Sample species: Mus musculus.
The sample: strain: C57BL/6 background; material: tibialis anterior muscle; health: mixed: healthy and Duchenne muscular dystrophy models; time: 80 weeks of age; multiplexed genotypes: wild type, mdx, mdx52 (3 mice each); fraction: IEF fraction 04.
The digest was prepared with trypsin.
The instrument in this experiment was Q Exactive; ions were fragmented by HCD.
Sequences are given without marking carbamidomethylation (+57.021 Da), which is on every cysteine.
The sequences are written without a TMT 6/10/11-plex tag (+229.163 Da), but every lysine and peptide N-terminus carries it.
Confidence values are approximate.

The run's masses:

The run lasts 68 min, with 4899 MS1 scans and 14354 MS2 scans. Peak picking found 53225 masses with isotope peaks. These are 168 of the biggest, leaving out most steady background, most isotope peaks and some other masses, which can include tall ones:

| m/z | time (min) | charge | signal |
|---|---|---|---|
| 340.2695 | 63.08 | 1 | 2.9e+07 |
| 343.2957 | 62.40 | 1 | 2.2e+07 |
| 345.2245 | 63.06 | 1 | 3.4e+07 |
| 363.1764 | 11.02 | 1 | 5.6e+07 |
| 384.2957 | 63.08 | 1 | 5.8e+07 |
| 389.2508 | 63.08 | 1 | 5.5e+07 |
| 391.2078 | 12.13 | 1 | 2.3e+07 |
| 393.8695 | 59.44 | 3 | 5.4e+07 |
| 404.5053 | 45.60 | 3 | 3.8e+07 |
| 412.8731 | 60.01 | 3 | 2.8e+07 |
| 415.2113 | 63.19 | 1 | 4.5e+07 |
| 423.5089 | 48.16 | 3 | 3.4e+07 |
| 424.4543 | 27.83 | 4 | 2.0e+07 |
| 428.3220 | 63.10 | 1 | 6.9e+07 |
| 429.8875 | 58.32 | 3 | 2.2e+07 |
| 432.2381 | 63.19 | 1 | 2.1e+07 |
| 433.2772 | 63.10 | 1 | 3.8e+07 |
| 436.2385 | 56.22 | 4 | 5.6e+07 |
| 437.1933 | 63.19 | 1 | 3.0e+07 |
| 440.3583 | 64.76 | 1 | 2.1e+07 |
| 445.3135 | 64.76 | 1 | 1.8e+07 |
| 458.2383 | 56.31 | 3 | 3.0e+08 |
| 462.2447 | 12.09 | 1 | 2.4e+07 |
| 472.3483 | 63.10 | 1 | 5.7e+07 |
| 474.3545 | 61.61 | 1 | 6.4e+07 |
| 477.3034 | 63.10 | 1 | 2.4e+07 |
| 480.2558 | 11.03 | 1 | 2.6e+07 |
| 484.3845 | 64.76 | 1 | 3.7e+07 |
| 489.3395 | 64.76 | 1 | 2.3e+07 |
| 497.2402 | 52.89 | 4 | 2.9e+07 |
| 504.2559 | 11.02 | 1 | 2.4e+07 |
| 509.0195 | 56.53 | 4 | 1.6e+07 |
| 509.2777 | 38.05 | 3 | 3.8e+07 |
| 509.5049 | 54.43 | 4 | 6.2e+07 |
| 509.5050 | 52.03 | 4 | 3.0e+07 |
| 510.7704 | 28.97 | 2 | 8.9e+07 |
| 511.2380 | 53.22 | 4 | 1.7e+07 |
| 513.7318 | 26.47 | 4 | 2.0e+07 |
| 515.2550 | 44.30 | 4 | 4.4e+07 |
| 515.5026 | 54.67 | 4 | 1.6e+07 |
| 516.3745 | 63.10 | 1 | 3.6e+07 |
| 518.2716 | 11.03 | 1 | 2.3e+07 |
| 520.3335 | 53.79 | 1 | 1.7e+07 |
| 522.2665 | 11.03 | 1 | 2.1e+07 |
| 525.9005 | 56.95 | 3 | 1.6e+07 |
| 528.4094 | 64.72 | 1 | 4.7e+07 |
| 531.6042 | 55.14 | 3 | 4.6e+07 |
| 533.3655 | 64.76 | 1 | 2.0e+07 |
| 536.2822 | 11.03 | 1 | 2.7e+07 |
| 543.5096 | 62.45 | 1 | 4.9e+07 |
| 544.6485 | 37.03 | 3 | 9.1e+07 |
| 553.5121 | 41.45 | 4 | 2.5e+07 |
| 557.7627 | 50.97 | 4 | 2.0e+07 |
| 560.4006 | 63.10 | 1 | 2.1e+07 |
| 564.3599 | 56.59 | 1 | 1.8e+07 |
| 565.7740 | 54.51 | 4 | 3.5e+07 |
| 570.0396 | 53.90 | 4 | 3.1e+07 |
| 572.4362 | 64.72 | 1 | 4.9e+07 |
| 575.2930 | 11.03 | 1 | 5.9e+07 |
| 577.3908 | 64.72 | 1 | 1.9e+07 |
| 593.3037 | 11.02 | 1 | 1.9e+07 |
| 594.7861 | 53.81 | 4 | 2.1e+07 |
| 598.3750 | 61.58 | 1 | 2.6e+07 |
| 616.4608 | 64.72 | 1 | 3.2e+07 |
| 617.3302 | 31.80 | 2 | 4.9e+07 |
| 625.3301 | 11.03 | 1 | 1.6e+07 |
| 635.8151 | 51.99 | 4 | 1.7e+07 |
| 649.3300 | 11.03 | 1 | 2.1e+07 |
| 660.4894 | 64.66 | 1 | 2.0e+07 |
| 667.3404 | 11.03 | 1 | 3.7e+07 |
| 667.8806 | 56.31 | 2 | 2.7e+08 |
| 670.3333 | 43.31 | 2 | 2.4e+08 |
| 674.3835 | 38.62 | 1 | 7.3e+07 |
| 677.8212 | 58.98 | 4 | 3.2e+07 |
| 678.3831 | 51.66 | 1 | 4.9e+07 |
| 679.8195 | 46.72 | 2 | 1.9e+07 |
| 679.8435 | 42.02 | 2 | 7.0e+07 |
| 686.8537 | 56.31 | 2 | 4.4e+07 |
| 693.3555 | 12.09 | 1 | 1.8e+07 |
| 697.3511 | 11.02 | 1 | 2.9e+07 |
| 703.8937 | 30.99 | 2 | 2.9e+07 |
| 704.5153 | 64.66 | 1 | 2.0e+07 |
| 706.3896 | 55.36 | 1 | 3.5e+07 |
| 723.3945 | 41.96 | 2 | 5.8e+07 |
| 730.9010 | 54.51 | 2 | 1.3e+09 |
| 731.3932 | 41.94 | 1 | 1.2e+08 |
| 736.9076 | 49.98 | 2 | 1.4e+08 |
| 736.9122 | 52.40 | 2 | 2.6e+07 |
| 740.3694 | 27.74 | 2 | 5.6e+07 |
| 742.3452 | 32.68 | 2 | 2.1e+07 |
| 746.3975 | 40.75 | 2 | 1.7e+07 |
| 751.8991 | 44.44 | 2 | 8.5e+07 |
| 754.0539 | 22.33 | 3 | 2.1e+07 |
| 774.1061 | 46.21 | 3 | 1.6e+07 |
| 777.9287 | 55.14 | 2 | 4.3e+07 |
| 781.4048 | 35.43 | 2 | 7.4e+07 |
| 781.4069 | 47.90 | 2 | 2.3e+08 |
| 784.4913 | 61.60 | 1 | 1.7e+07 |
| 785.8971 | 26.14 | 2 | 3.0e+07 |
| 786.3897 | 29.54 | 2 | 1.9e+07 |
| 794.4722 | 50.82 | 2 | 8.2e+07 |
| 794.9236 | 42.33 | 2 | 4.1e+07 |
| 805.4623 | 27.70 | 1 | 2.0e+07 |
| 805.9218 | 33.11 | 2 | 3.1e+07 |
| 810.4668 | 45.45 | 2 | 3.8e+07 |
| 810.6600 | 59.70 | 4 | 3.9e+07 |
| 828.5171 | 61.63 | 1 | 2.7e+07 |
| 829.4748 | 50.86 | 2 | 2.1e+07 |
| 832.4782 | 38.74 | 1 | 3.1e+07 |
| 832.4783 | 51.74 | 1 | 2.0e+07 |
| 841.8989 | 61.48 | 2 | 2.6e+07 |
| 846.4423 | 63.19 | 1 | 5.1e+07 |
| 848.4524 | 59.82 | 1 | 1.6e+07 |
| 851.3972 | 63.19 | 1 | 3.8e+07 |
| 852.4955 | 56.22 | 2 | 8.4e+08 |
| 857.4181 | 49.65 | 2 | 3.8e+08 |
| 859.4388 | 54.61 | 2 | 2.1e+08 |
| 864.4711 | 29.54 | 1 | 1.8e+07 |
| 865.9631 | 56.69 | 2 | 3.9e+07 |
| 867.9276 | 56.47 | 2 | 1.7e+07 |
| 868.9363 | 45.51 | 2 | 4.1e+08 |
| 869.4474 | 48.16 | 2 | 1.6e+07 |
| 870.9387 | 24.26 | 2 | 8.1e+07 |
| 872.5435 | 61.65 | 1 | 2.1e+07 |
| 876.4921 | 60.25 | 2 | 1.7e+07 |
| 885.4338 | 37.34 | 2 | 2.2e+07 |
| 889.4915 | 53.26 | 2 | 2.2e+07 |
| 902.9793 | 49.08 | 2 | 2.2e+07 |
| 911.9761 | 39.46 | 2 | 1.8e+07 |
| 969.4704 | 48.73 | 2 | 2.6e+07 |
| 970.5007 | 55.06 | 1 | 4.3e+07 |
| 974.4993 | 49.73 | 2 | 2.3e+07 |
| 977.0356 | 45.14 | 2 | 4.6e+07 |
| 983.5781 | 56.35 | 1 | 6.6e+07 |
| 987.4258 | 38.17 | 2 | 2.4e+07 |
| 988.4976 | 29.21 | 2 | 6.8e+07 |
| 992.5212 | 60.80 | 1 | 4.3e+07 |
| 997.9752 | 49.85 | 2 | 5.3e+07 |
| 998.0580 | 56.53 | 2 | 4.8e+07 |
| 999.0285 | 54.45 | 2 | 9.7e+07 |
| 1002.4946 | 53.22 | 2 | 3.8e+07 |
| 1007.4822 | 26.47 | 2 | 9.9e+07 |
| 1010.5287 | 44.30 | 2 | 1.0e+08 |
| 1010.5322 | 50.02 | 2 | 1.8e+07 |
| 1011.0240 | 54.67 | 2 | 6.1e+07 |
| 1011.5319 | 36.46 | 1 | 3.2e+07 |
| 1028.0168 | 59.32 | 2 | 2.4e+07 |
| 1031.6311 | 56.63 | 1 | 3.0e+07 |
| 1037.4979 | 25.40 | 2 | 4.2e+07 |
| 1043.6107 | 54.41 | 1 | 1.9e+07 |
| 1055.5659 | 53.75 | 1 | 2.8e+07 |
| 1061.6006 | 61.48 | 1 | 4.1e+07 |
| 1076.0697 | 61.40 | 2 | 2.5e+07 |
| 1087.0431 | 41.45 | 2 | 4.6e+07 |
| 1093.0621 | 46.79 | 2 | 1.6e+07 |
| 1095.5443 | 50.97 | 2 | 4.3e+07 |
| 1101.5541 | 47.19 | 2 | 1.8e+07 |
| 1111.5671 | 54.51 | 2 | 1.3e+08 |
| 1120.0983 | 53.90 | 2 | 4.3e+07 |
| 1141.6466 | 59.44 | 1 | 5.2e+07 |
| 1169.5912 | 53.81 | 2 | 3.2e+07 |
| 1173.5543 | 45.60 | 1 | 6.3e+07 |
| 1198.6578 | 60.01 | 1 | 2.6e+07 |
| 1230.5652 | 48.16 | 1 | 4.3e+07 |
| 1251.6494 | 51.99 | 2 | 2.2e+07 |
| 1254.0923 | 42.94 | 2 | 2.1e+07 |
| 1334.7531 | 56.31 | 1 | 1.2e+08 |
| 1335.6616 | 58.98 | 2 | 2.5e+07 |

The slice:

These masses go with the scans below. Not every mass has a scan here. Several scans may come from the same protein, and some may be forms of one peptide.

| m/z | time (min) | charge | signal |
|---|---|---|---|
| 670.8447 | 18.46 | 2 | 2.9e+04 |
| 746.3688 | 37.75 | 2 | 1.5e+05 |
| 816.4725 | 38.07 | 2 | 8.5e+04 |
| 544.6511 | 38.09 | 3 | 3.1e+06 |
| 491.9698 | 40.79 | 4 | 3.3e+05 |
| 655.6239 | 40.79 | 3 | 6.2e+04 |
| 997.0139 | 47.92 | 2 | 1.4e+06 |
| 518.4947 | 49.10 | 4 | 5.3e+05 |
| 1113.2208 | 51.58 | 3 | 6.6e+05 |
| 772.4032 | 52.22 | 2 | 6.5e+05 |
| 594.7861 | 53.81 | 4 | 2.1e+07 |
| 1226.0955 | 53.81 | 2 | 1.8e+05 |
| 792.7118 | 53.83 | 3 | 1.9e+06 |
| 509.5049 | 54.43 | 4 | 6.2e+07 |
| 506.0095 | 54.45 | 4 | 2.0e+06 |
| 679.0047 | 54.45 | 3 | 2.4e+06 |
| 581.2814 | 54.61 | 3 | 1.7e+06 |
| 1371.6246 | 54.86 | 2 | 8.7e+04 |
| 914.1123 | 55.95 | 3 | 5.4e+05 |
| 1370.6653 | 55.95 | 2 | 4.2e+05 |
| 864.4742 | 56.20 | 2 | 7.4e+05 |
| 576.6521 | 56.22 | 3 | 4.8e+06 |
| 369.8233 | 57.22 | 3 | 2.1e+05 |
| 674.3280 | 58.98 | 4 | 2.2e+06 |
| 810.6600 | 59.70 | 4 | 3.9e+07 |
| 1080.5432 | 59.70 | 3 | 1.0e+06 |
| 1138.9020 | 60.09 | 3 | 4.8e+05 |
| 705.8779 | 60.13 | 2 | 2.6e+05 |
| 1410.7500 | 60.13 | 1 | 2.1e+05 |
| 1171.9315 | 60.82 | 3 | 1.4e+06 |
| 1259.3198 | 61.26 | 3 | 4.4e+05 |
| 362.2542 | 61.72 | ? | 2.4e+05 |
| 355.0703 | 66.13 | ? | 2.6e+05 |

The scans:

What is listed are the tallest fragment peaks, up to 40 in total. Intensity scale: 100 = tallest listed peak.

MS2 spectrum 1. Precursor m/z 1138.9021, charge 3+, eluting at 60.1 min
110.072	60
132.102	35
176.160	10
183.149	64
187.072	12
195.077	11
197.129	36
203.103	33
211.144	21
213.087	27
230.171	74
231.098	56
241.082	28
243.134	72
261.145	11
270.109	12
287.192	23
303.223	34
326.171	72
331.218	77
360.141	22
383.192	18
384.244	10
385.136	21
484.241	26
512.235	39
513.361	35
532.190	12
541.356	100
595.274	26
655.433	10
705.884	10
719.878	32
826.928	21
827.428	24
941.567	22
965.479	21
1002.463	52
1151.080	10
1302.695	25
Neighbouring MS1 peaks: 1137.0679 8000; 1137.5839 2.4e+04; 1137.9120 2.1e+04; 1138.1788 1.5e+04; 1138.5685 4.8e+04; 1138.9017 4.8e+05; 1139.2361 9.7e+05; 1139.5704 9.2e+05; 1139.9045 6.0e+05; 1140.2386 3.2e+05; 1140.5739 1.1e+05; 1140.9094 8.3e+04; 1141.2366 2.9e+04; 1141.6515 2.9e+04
Potential peptides:
#1 TPIPW[Trp->Kynurenin]LSSGEHVDYNVDVGIPLDGETEEL - toss-up, 40%
#2 other - toss-up, 60%
From: Myozenin-1 (Myoz1, Q9JK37), if the peptide is right
Assigned peaks: 110.072 immonium H, 132.102 y1, 183.149 internal PI-CO, 187.072 internal GE, 203.103 internal ET-CO, 211.144 internal PI, 213.087 internal ET-H2O, 230.171 tag ion, 231.098 internal ET, 243.134 y2-H2O, 261.145 y2, 303.223 a1, 326.171 internal PLD, 331.218 b1, 360.141 internal ETE, 383.192 internal PLDG, 512.235 internal PLDGE, 513.361 a3, 541.356 b3, 719.878 b11 2+, 826.928 b13 2+, 827.428 b13 2+ M+1, 941.567 b6, 965.479 b15 2+, 1002.463 y9

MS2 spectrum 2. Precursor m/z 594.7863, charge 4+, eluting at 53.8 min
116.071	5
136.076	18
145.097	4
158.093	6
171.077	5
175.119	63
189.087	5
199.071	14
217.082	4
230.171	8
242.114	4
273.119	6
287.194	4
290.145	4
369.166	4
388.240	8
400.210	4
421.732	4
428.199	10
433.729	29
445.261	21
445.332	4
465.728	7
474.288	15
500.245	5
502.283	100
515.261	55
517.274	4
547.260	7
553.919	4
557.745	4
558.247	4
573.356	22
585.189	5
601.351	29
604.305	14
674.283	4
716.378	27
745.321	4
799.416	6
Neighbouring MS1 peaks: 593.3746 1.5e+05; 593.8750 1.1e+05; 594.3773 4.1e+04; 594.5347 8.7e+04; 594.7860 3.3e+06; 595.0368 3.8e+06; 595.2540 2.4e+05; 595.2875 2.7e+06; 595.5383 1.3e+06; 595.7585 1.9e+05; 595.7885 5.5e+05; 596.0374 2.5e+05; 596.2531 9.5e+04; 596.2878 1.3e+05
Potential peptides:
#1 GTGGVDTAAVADVYDISNIDR and a calcium ion in place of two protons (+37.947 Da), position not fixed by the fragments - very likely, 90%
From: Creatine kinase S-type, mitochondrial (Ckmt2, Q6P8J7)
Assigned peaks: 136.076 immonium Y, 158.093 y1-NH3, 175.119 y1, 189.087 internal DT-CO, 199.071 internal DT-H2O, 217.082 internal DT, 230.171 tag ion, 273.119 y2-NH3, 287.194 b1, 290.145 y2, 388.240 b2, 445.261 b3, 474.288 a4, 500.245 y4-NH3, 502.283 b4, 517.274 y4, 557.745 y9-H2O 2+, 558.247 y9-H2O 2+ M+1, 573.356 a5, 601.351 b5, 604.305 y5, 716.378 b6, 799.416 b7-H2O

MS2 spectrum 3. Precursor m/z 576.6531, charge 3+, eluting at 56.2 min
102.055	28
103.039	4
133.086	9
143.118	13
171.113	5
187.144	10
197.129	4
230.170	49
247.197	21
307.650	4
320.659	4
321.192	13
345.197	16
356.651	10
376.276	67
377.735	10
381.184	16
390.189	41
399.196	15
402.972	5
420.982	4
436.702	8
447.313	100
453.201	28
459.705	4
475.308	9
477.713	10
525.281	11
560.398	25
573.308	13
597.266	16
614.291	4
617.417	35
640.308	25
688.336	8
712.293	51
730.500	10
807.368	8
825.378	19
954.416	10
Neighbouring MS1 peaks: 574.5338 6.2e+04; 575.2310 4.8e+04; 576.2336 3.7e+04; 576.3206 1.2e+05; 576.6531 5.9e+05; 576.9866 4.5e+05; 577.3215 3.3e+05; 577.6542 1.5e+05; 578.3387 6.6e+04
Potential peptides:
#1 DIDDLELTLAK with an aluminium ion in place of three protons (+23.958 Da) (unlocalised) - very likely, 90%
From: Myosin-1 (Myh1, Q5SX40) (or a close relative)
Assigned peaks: 102.055 immonium E, 230.170 tag ion, 345.197 b1, 376.276 y1, 447.313 y2, 560.398 y3, 597.266 b3, 712.293 b4, 807.368 b5-H2O, 825.378 b5, 954.416 b6

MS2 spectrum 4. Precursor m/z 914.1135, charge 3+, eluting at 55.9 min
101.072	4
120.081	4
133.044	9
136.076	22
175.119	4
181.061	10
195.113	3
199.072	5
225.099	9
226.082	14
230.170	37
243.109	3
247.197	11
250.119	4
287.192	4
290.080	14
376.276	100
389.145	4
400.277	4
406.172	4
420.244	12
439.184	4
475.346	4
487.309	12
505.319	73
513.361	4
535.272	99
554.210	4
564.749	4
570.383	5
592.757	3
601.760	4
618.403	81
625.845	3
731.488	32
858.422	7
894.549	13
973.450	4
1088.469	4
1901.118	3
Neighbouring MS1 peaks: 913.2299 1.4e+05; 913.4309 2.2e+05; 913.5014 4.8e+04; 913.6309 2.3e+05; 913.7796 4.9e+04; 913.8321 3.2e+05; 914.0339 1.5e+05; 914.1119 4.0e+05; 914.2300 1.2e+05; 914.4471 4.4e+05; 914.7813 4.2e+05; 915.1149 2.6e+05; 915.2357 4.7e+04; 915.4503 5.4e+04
Potential peptides:
#1 W[Trp->Kynurenin]DPPEDDGGCEIQNYILEK - very likely, 90%
From: Titin (Ttn, A2ASS6)
Assigned peaks: 101.072 immonium Q, 133.044 immonium C(cam), 136.076 immonium Y, 195.113 internal PP, 230.170 tag ion, 243.109 internal QN, 290.080 internal CE, 376.276 y1, 406.172 internal QNY, 420.244 b1, 439.184 internal DPPE, 487.309 y2-H2O, 505.319 y2, 535.272 b2, 554.210 internal PPEDD, 618.403 y3, 731.488 y4, 858.422 b5, 894.549 y5, 973.450 b6, 1088.469 b7

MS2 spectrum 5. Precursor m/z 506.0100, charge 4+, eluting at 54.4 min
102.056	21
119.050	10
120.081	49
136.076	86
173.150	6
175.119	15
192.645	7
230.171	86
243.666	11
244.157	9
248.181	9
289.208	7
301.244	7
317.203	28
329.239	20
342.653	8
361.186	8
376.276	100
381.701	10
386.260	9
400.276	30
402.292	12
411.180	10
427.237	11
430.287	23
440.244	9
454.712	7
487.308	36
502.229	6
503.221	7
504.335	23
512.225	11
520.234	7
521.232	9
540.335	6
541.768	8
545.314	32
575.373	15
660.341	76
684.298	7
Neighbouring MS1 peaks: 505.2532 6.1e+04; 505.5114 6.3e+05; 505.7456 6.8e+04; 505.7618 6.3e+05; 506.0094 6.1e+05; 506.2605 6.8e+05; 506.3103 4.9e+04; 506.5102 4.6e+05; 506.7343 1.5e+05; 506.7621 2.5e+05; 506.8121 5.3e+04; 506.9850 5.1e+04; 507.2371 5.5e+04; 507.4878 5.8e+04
Potential peptides:
#1 SIDDLEDELYAQK plus an aluminium ion in place of three protons (+23.958 Da), site not determined - very likely, 90%
From: Tropomyosin alpha-1 chain (Tpm1, P58771)
Assigned peaks: 102.056 immonium E, 136.076 immonium Y, 230.171 tag ion, 244.157 y2-NH3 2+, 289.208 a1, 317.203 b1, 376.276 y1, 402.292 a2, 430.287 b2, 487.308 y2-NH3, 504.335 y2, 545.314 b3, 575.373 y3, 684.298 b4

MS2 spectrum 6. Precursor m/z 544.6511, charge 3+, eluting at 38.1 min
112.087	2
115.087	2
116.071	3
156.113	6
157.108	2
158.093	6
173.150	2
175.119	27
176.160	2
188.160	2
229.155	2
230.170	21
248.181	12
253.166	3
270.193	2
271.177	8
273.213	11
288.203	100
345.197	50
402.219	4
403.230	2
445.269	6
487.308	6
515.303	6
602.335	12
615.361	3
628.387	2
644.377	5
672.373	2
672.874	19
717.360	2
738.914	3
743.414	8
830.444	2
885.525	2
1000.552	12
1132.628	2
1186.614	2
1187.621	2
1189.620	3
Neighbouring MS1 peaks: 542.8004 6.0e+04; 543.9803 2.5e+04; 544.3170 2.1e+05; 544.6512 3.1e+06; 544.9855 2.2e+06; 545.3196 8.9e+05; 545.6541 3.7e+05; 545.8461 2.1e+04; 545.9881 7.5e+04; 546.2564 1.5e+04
Potential peptides:
#1 DGIIDKEDLR - near certain, 99%
From: Myosin regulatory light chain 11 (Myl11, P97457)
Assigned peaks: 112.087 immonium R-NH3, 157.108 y1-H2O, 158.093 y1-NH3, 175.119 y1, 230.170 tag ion, 270.193 y2-H2O, 271.177 y2-NH3, 288.203 y2, 345.197 b1, 402.219 b2, 403.230 y3, 445.269 y5 2+, 487.308 a3, 515.303 b3, 602.335 internal DKE, 615.361 b7 2+, 628.387 b4, 644.377 y9 2+, 672.874 b8 2+, 717.360 internal DKED, 743.414 b5

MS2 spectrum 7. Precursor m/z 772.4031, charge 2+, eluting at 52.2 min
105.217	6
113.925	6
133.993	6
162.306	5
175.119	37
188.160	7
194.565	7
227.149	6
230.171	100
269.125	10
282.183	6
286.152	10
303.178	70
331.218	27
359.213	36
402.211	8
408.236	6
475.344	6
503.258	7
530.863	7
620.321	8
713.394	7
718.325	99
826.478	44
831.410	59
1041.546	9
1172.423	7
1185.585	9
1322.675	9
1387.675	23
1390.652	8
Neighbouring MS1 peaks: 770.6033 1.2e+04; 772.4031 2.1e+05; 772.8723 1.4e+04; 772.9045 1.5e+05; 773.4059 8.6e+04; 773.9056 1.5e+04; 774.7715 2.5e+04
Potential peptides:
#1 EFD[Dehydrated]DLPLAEQR - toss-up, 45%
#2 EFDD[Dehydrated]LPLAEQR - toss-up, 45%
The site of the modification is ambiguous.
From: Sarcoplasmic/endoplasmic reticulum calcium ATPase 1 (Atp2a1, Q8R429)
Assigned peaks, assuming the first: 175.119 y1, 230.171 tag ion, 282.183 internal PLA, 286.152 y2-NH3, 303.178 y2, 331.218 a1, 359.213 b1, 503.258 y4, 713.394 y6, 718.325 b4, 826.478 y7, 831.410 b5, 1041.546 b7, 1185.585 y10

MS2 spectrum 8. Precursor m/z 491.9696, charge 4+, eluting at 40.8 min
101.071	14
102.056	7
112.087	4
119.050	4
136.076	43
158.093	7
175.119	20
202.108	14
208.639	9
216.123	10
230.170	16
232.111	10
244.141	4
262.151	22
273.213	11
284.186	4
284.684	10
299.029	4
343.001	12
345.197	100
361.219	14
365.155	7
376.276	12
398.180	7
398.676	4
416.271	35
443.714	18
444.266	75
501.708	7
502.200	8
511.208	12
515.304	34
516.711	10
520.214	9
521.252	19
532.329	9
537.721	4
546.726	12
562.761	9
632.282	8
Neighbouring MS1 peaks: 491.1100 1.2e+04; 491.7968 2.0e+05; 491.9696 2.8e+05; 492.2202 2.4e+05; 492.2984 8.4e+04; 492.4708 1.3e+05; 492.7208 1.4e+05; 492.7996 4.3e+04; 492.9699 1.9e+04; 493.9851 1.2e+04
Potential peptides:
#1 DVAQDDAGLYECVSR, carrying a calcium ion in place of two protons (+37.947 Da) at an undetermined site - very likely, 90%
From: Obscurin (Obscn, A2AAJ9)
Assigned peaks: 101.071 immonium Q, 112.087 immonium R-NH3, 136.076 immonium Y, 158.093 y1-NH3, 175.119 y1, 230.170 tag ion, 244.141 y2-H2O, 262.151 y2, 345.197 b1, 361.219 y3, 416.271 a2, 444.266 b2, 502.200 y8-H2O 2+, 511.208 y8 2+, 515.304 b3, 521.252 y4, 537.721 y9-H2O 2+, 546.726 y9 2+

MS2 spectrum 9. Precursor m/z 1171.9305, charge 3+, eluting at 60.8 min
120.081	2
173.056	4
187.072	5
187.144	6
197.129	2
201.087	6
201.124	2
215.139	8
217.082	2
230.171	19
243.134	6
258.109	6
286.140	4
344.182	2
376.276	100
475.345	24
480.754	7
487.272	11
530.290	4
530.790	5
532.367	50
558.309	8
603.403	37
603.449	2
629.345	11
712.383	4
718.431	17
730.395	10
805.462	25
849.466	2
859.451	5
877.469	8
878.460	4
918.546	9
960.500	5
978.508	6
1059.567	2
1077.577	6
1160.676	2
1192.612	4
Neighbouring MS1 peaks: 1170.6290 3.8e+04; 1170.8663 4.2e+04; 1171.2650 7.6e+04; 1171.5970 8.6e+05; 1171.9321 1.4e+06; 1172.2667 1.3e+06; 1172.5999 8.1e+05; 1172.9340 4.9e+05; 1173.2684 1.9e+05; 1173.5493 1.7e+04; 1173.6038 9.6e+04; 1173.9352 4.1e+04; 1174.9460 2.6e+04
Potential peptides:
#1 AGEAATFTVDCSEAGEAELTIEILSDAGVK at M+1 - near certain, 99%
From: Filamin-C (Flnc, Q8VHX6)
Assigned peaks: 120.081 immonium F, 187.072 internal GE, 187.144 internal LT-CO, 197.129 internal LT-H2O, 201.087 internal EA, 201.124 internal TV, 215.139 internal LT, 217.082 internal SE, 230.171 tag ion, 243.134 internal EL, 258.109 internal GEA, 344.182 internal ELT, 376.276 y1, 475.345 y2, 487.272 b3, 532.367 y3, 558.309 b4, 603.403 y4, 629.345 b5, 712.383 b6-H2O, 718.431 y5, 730.395 b6, 805.462 y6, 849.466 a7, 859.451 b7-H2O, 877.469 b7, 918.546 y7, 960.500 b8-H2O, 978.508 b8, 1059.567 b9-H2O, 1077.577 b9, 1160.676 y9, 1192.612 b10

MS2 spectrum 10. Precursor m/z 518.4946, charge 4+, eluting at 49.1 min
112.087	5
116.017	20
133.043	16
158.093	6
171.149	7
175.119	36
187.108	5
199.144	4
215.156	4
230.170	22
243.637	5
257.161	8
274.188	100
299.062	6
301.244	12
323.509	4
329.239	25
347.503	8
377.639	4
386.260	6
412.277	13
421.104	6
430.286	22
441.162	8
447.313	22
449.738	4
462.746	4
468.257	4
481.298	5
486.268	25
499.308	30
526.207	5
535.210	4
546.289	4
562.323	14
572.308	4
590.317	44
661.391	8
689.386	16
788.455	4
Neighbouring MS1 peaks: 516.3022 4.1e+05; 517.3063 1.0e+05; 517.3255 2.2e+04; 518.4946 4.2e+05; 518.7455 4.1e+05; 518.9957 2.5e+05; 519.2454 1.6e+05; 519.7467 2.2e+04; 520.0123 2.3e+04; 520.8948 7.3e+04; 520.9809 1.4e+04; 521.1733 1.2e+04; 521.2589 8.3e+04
Potential peptides:
#1 VTCVVVDVSEDDPDVR with a calcium ion in place of two protons (+37.947 Da); the site is not settled - very likely, 90%
From: MAb 110 heavy chain (HC, A0A0F7QZE4)
Assigned peaks: 112.087 immonium R-NH3, 133.043 immonium C(cam), 158.093 y1-NH3, 171.149 internal VV-CO, 175.119 y1, 187.108 internal VS, 199.144 internal VV, 230.170 tag ion, 243.637 y4 2+, 257.161 y2-NH3, 274.188 y2, 301.244 a1, 329.239 b1, 377.639 y6 2+, 412.277 b2-H2O, 430.286 b2, 468.257 y4-H2O, 486.268 y4, 526.207 y9-H2O 2+, 535.210 y9 2+, 562.323 a3, 572.308 b3-H2O, 590.317 b3, 661.391 a4, 689.386 b4, 788.455 b5

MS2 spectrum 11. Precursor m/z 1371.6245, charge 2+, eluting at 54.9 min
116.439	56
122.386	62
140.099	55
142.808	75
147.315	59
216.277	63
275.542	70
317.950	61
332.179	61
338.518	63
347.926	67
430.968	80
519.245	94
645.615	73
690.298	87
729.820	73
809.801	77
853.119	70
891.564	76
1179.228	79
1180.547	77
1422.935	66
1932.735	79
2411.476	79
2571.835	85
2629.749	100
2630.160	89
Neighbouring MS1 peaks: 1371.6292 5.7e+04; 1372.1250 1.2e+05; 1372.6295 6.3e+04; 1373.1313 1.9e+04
Potential peptides: no peptide assigned

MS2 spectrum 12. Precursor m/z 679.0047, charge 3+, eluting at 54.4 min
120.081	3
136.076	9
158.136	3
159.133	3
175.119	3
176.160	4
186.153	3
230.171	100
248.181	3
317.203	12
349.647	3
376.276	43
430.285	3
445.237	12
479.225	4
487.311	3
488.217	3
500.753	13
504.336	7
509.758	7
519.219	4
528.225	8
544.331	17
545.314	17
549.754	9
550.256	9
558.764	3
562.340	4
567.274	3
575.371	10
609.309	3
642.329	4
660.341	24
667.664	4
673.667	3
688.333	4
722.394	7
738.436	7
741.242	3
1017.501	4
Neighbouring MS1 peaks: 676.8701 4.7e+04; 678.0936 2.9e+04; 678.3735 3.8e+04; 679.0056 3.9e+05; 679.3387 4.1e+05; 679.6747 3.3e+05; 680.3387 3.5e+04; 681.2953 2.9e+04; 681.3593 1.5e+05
Against scan 5, this peptide measures about 13.98 Da heavier. The peaks in common include scan 5's b1, b2, b3, y1, y2 and y3.
Potential peptides:
#1 SIDDLEDELYAQK with a calcium ion in place of two protons (+37.947 Da) (unlocalised) - very likely, 90%
From: Tropomyosin alpha-1 chain (Tpm1, P58771)
Assigned peaks: 136.076 immonium Y, 230.171 tag ion, 317.203 b1, 376.276 y1, 430.285 b2, 487.311 y2-NH3, 500.753 y6-H2O 2+, 504.336 y2, 509.758 y6 2+, 545.314 b3, 558.764 y7-NH3 2+, 567.274 y7 2+, 575.371 y3, 642.329 b4-H2O, 660.341 b4, 688.333 y9 2+, 738.436 y4, 1017.501 b7

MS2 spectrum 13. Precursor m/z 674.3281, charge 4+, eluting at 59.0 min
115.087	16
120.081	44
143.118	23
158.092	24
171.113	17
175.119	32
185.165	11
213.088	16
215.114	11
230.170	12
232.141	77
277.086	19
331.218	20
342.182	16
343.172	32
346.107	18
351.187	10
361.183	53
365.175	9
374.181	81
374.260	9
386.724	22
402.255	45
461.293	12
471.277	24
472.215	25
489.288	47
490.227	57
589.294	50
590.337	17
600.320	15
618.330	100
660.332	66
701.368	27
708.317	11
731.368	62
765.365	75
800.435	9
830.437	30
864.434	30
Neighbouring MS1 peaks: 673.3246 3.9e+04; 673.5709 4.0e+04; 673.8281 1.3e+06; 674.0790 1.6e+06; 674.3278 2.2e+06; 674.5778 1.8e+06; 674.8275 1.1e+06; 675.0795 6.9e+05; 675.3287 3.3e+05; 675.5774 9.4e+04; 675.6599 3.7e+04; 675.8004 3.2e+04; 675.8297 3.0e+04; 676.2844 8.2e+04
Potential peptides: none found

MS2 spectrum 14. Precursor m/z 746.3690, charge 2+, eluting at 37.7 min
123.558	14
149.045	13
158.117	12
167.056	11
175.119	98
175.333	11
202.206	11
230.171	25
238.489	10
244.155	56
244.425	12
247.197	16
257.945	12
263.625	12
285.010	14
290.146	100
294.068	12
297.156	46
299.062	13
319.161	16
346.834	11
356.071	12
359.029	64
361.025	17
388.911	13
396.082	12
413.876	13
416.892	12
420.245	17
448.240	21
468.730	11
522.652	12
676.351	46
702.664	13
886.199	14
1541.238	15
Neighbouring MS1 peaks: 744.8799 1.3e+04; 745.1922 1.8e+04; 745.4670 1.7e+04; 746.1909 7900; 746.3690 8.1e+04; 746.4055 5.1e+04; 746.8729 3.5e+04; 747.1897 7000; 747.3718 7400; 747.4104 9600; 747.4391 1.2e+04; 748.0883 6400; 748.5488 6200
Potential peptides: unknown

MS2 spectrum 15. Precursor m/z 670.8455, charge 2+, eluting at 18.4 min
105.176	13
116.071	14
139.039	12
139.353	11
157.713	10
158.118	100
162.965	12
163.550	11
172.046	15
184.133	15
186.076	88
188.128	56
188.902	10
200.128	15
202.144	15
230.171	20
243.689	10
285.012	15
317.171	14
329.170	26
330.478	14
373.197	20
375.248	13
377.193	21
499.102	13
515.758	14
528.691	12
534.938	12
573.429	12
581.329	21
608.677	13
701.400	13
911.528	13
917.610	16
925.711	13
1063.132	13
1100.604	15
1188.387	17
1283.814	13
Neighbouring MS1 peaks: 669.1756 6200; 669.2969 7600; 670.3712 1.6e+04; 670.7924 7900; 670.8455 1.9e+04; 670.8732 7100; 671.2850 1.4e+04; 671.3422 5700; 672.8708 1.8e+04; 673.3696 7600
Potential peptides: not identified

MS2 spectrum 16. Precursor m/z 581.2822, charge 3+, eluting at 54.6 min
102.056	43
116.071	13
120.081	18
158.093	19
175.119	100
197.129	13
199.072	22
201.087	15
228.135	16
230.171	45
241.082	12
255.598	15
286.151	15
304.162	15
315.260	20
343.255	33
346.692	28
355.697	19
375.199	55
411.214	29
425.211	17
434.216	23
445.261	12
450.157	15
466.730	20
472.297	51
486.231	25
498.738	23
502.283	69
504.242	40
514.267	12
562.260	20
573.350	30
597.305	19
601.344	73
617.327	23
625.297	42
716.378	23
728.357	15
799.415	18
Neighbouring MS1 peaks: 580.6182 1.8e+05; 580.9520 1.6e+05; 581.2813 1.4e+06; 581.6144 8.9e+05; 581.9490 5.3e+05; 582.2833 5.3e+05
Potential peptides:
#1 IEELEEEIEAER + an aluminium ion in place of three protons (+23.958 Da) (site open) - toss-up, 45%
#2 IEELEEELEAER and an aluminium ion in place of three protons (+23.958 Da), position not fixed by the fragments - toss-up, 45%
The sequence fits with Ile and with Leu.
From: Myosin-1 (Myh1, Q5SX40) (or a close relative)
Assigned peaks, assuming the first: 102.056 immonium E, 158.093 y1-NH3, 175.119 y1, 201.087 internal EA, 230.171 tag ion, 286.151 y2-H2O, 304.162 y2, 315.260 a1, 343.255 b1, 375.199 y3, 472.297 b2, 486.231 y4-H2O, 504.242 y4, 597.305 a3, 617.327 y5, 625.297 b3, 728.357 y6-H2O

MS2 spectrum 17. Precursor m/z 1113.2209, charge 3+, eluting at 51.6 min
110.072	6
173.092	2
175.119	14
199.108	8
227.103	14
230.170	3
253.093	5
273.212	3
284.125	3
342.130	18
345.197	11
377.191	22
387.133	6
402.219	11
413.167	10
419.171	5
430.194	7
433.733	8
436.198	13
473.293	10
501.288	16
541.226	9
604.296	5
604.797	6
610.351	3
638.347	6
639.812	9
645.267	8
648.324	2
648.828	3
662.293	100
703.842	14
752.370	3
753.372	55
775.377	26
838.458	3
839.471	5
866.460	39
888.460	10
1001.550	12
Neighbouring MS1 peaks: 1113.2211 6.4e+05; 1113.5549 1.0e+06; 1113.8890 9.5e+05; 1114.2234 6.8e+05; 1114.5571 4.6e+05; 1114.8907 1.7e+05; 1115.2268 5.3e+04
Potential peptides:
#1 DGVHDIPEDAQLETAENSSVIIIPECTR - near certain, 99%
From: Titin (Ttn, A2ASS6)
Assigned peaks: 110.072 immonium H, 173.092 internal TA, 175.119 y1, 199.108 internal PE-CO, 227.103 internal PE, 230.170 tag ion, 253.093 internal HD, 342.130 internal PED, 345.197 b1, 377.191 b5 2+, 387.133 internal PEC, 402.219 b2, 413.167 internal PEDA, 419.171 y3-NH3, 433.733 b6 2+, 436.198 y3, 473.293 a3, 501.288 b3, 541.226 internal PEDAQ, 604.296 b9 2+, 604.797 b9 2+ M+1, 610.351 a4, 638.347 b4, 639.812 b10 2+, 645.267 y5-NH3, 662.293 y5, 703.842 b11 2+, 753.372 b5, 775.377 y6, 838.458 a6, 866.460 b6, 888.460 y7, 1001.550 y8

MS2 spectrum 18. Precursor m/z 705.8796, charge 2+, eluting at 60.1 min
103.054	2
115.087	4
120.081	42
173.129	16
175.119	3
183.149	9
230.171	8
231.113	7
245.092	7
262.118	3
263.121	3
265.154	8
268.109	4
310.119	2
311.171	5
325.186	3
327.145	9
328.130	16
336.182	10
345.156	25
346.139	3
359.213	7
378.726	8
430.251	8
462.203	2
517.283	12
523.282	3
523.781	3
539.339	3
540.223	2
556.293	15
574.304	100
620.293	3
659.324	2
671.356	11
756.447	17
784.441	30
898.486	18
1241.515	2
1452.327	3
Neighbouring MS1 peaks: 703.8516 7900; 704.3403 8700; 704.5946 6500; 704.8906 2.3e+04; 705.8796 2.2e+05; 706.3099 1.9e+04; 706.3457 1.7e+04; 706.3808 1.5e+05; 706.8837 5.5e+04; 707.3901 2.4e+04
Potential peptides:
#1 EASGPINFTVF - near certain, 99%
From: Myosin regulatory light chain 11 (Myl11, P97457)
Assigned peaks: 120.081 immonium F, 230.171 tag ion, 262.118 internal NF, 265.154 y2, 325.186 internal PIN, 359.213 b1, 430.251 b2, 517.283 b3, 556.293 b4-H2O, 574.304 b4, 671.356 b5, 756.447 a6, 784.441 b6, 898.486 b7

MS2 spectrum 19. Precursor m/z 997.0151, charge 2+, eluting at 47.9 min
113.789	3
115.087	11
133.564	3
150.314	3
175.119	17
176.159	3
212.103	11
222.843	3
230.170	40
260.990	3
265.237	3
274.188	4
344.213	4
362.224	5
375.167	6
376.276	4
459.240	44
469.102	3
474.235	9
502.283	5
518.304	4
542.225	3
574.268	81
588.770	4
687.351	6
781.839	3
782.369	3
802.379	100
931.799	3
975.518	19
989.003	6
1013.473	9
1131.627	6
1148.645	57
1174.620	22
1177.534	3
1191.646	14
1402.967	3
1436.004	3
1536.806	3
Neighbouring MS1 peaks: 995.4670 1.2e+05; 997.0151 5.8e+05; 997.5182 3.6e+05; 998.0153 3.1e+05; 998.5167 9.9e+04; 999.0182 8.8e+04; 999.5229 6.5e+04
Potential peptides:
#1 GGDDLDPN[Deamidated]YVLSSRVR - very likely, 90%
From: Creatine kinase M-type (Ckm, P07310) (or a close relative)
Assigned peaks: 175.119 y1, 230.170 tag ion, 274.188 y2, 344.213 b2, 459.240 b3, 574.268 b4, 687.351 b5, 802.379 b6, 1174.620 y10-NH3, 1191.646 y10

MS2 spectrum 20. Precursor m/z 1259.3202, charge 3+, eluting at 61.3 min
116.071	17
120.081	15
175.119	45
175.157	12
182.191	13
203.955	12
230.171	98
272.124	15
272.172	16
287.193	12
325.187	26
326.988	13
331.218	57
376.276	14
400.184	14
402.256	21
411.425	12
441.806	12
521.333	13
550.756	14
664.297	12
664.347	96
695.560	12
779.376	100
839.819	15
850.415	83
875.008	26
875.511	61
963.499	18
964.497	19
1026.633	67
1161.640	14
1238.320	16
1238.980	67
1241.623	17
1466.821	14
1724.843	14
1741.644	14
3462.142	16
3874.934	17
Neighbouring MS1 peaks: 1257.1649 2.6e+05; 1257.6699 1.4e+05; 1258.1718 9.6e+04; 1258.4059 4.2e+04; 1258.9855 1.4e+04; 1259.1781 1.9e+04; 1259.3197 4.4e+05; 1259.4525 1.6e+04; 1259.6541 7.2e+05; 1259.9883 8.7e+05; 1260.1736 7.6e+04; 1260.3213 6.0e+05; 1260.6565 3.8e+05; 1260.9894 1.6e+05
Potential peptides:
#1 TAFDDAIAELDTLNEDSYKDSTLIM[Oxidation]QLLR - very likely, 90%
From: 14-3-3 protein gamma (Ywhag, P61982)
Assigned peaks: 120.081 immonium F, 175.119 y1, 230.171 tag ion, 331.218 b1, 402.256 b2, 521.333 a3, 664.347 b4, 779.376 b5, 850.415 b6, 963.499 b7, 964.497 b7 M+1, 1026.633 y9-CH4SO

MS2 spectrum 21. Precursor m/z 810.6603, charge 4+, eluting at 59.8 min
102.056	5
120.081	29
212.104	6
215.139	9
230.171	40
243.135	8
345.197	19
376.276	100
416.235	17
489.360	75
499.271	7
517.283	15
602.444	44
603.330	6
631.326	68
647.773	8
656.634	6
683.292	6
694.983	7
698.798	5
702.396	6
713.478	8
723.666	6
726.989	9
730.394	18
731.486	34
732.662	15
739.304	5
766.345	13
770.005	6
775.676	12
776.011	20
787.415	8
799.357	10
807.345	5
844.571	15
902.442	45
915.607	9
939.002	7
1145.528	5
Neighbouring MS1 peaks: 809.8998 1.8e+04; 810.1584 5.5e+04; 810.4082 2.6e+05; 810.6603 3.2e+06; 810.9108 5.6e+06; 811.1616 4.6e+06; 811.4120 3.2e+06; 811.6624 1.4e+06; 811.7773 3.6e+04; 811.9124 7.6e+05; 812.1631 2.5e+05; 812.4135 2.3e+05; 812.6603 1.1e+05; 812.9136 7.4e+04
Potential peptides:
#1 DATNVGDEGGFAPNILENNEALELLK with a calcium ion in place of two protons (+37.947 Da) (unlocalised) - very likely, 90%
From: Beta-enolase (Eno3, P21550)
Assigned peaks: 102.056 immonium E, 120.081 immonium F, 212.104 internal PN, 215.139 internal LE-CO, 230.171 tag ion, 243.135 internal LE, 345.197 b1, 376.276 y1, 416.235 b2, 489.360 y2, 499.271 b3-H2O, 517.283 b3, 602.444 y3, 603.330 a4, 631.326 b4, 702.396 a5, 713.478 y4-H2O, 730.394 b5, 731.486 y4, 787.415 b6, 844.571 y5, 902.442 b7, 915.607 y6, 939.002 y14 2+, 1145.528 b10

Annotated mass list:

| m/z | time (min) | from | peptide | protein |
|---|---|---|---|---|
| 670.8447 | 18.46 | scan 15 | unknown | - |
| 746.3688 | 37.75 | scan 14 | unknown | - |
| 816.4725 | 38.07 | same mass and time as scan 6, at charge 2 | DGIIDKEDLR | Myl11 |
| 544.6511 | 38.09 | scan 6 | DGIIDKEDLR | Myl11 |
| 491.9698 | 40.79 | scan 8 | DVAQDDAGLYECVSR with a calcium ion in place of two protons (+37.947 Da); the site is not settled | Obscn |
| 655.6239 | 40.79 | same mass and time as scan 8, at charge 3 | DVAQDDAGLYECVSR plus a calcium ion in place of two protons (+37.947 Da), site not determined | Obscn |
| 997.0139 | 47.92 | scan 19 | GGDDLDPN[Deamidated]YVLSSRVR | Ckm (or a close relative) |
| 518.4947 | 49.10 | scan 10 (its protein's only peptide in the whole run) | VTCVVVDVSEDDPDVR with a calcium ion in place of two protons (+37.947 Da); the site is not settled | MAb 110 heavy chain (A0A0F7QZE4) (rests on one peptide) |
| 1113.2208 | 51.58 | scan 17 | DGVHDIPEDAQLETAENSSVIIIPECTR | Ttn |
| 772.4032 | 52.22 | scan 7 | EFD[Dehydrated]DLPLAEQR (site uncertain) | Atp2a1 |
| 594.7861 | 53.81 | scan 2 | GTGGVDTAAVADVYDISNIDR + a calcium ion in place of two protons (+37.947 Da) (site open) | Ckmt2 |
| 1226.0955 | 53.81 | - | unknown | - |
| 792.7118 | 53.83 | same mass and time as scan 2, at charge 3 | GTGGVDTAAVADVYDISNIDR + a calcium ion in place of two protons (+37.947 Da) (site open) | Ckmt2 |
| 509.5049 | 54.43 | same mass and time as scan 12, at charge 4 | SIDDLEDELYAQK, carrying a calcium ion in place of two protons (+37.947 Da) at an undetermined site | Tpm1 |
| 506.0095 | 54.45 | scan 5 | SIDDLEDELYAQK and an aluminium ion in place of three protons (+23.958 Da), position not fixed by the fragments | Tpm1 |
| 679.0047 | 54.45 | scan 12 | SIDDLEDELYAQK with a calcium ion in place of two protons (+37.947 Da); the site is not settled | Tpm1 |
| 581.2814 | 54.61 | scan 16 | IEELEEEIEAER + an aluminium ion in place of three protons (+23.958 Da) (site open) (I or L uncertain) | Myh1 (or a close relative) |
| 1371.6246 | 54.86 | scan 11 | unknown | - |
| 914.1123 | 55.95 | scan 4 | W[Trp->Kynurenin]DPPEDDGGCEIQNYILEK | Ttn |
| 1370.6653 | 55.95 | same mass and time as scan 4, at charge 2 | W[Trp->Kynurenin]DPPEDDGGCEIQNYILEK | Ttn |
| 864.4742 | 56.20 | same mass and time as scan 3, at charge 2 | DIDDLELTLAK and an aluminium ion in place of three protons (+23.958 Da), position not fixed by the fragments | Myh1 (or a close relative) |
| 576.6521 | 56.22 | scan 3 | DIDDLELTLAK, carrying an aluminium ion in place of three protons (+23.958 Da) at an undetermined site | Myh1 (or a close relative) |
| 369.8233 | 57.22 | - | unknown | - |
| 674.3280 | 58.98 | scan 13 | unknown | - |
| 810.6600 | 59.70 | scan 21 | DATNVGDEGGFAPNILENNEALELLK, carrying a calcium ion in place of two protons (+37.947 Da) at an undetermined site | Eno3 |
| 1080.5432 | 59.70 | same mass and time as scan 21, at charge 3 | DATNVGDEGGFAPNILENNEALELLK with a calcium ion in place of two protons (+37.947 Da) (unlocalised) | Eno3 |
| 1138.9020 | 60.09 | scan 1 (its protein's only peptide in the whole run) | TPIPW[Trp->Kynurenin]LSSGEHVDYNVDVGIPLDGETEEL (only a guess) | Myoz1, if the peptide is right (rests on one peptide) |
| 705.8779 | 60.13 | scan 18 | EASGPINFTVF | Myl11 |
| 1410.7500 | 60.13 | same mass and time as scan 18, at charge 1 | EASGPINFTVF | Myl11 |
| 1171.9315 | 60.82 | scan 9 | AGEAATFTVDCSEAGEAELTIEILSDAGVK at M+1 | Flnc |
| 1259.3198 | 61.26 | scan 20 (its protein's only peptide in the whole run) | TAFDDAIAELDTLNEDSYKDSTLIM[Oxidation]QLLR | Ywhag (rests on one peptide) |
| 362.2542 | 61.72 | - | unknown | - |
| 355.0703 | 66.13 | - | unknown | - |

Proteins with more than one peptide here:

- Scans 3 and 16: 2 peptides of Myosin-1 (Myh1, Q5SX40). These scans cover residues 960-970 and 1122-1133 of its 1942 residues. Each could also come from a close relative.
- Scans 4 and 17: 2 peptides of Titin (Ttn, A2ASS6). These scans cover residues 17645-17672 and 20106-20124 of its 35213 residues.
- Scans 6 and 18: 2 peptides of Myosin regulatory light chain 11 (Myl11, P97457). These scans cover residues 42-51 and 73-83 of its 169 residues.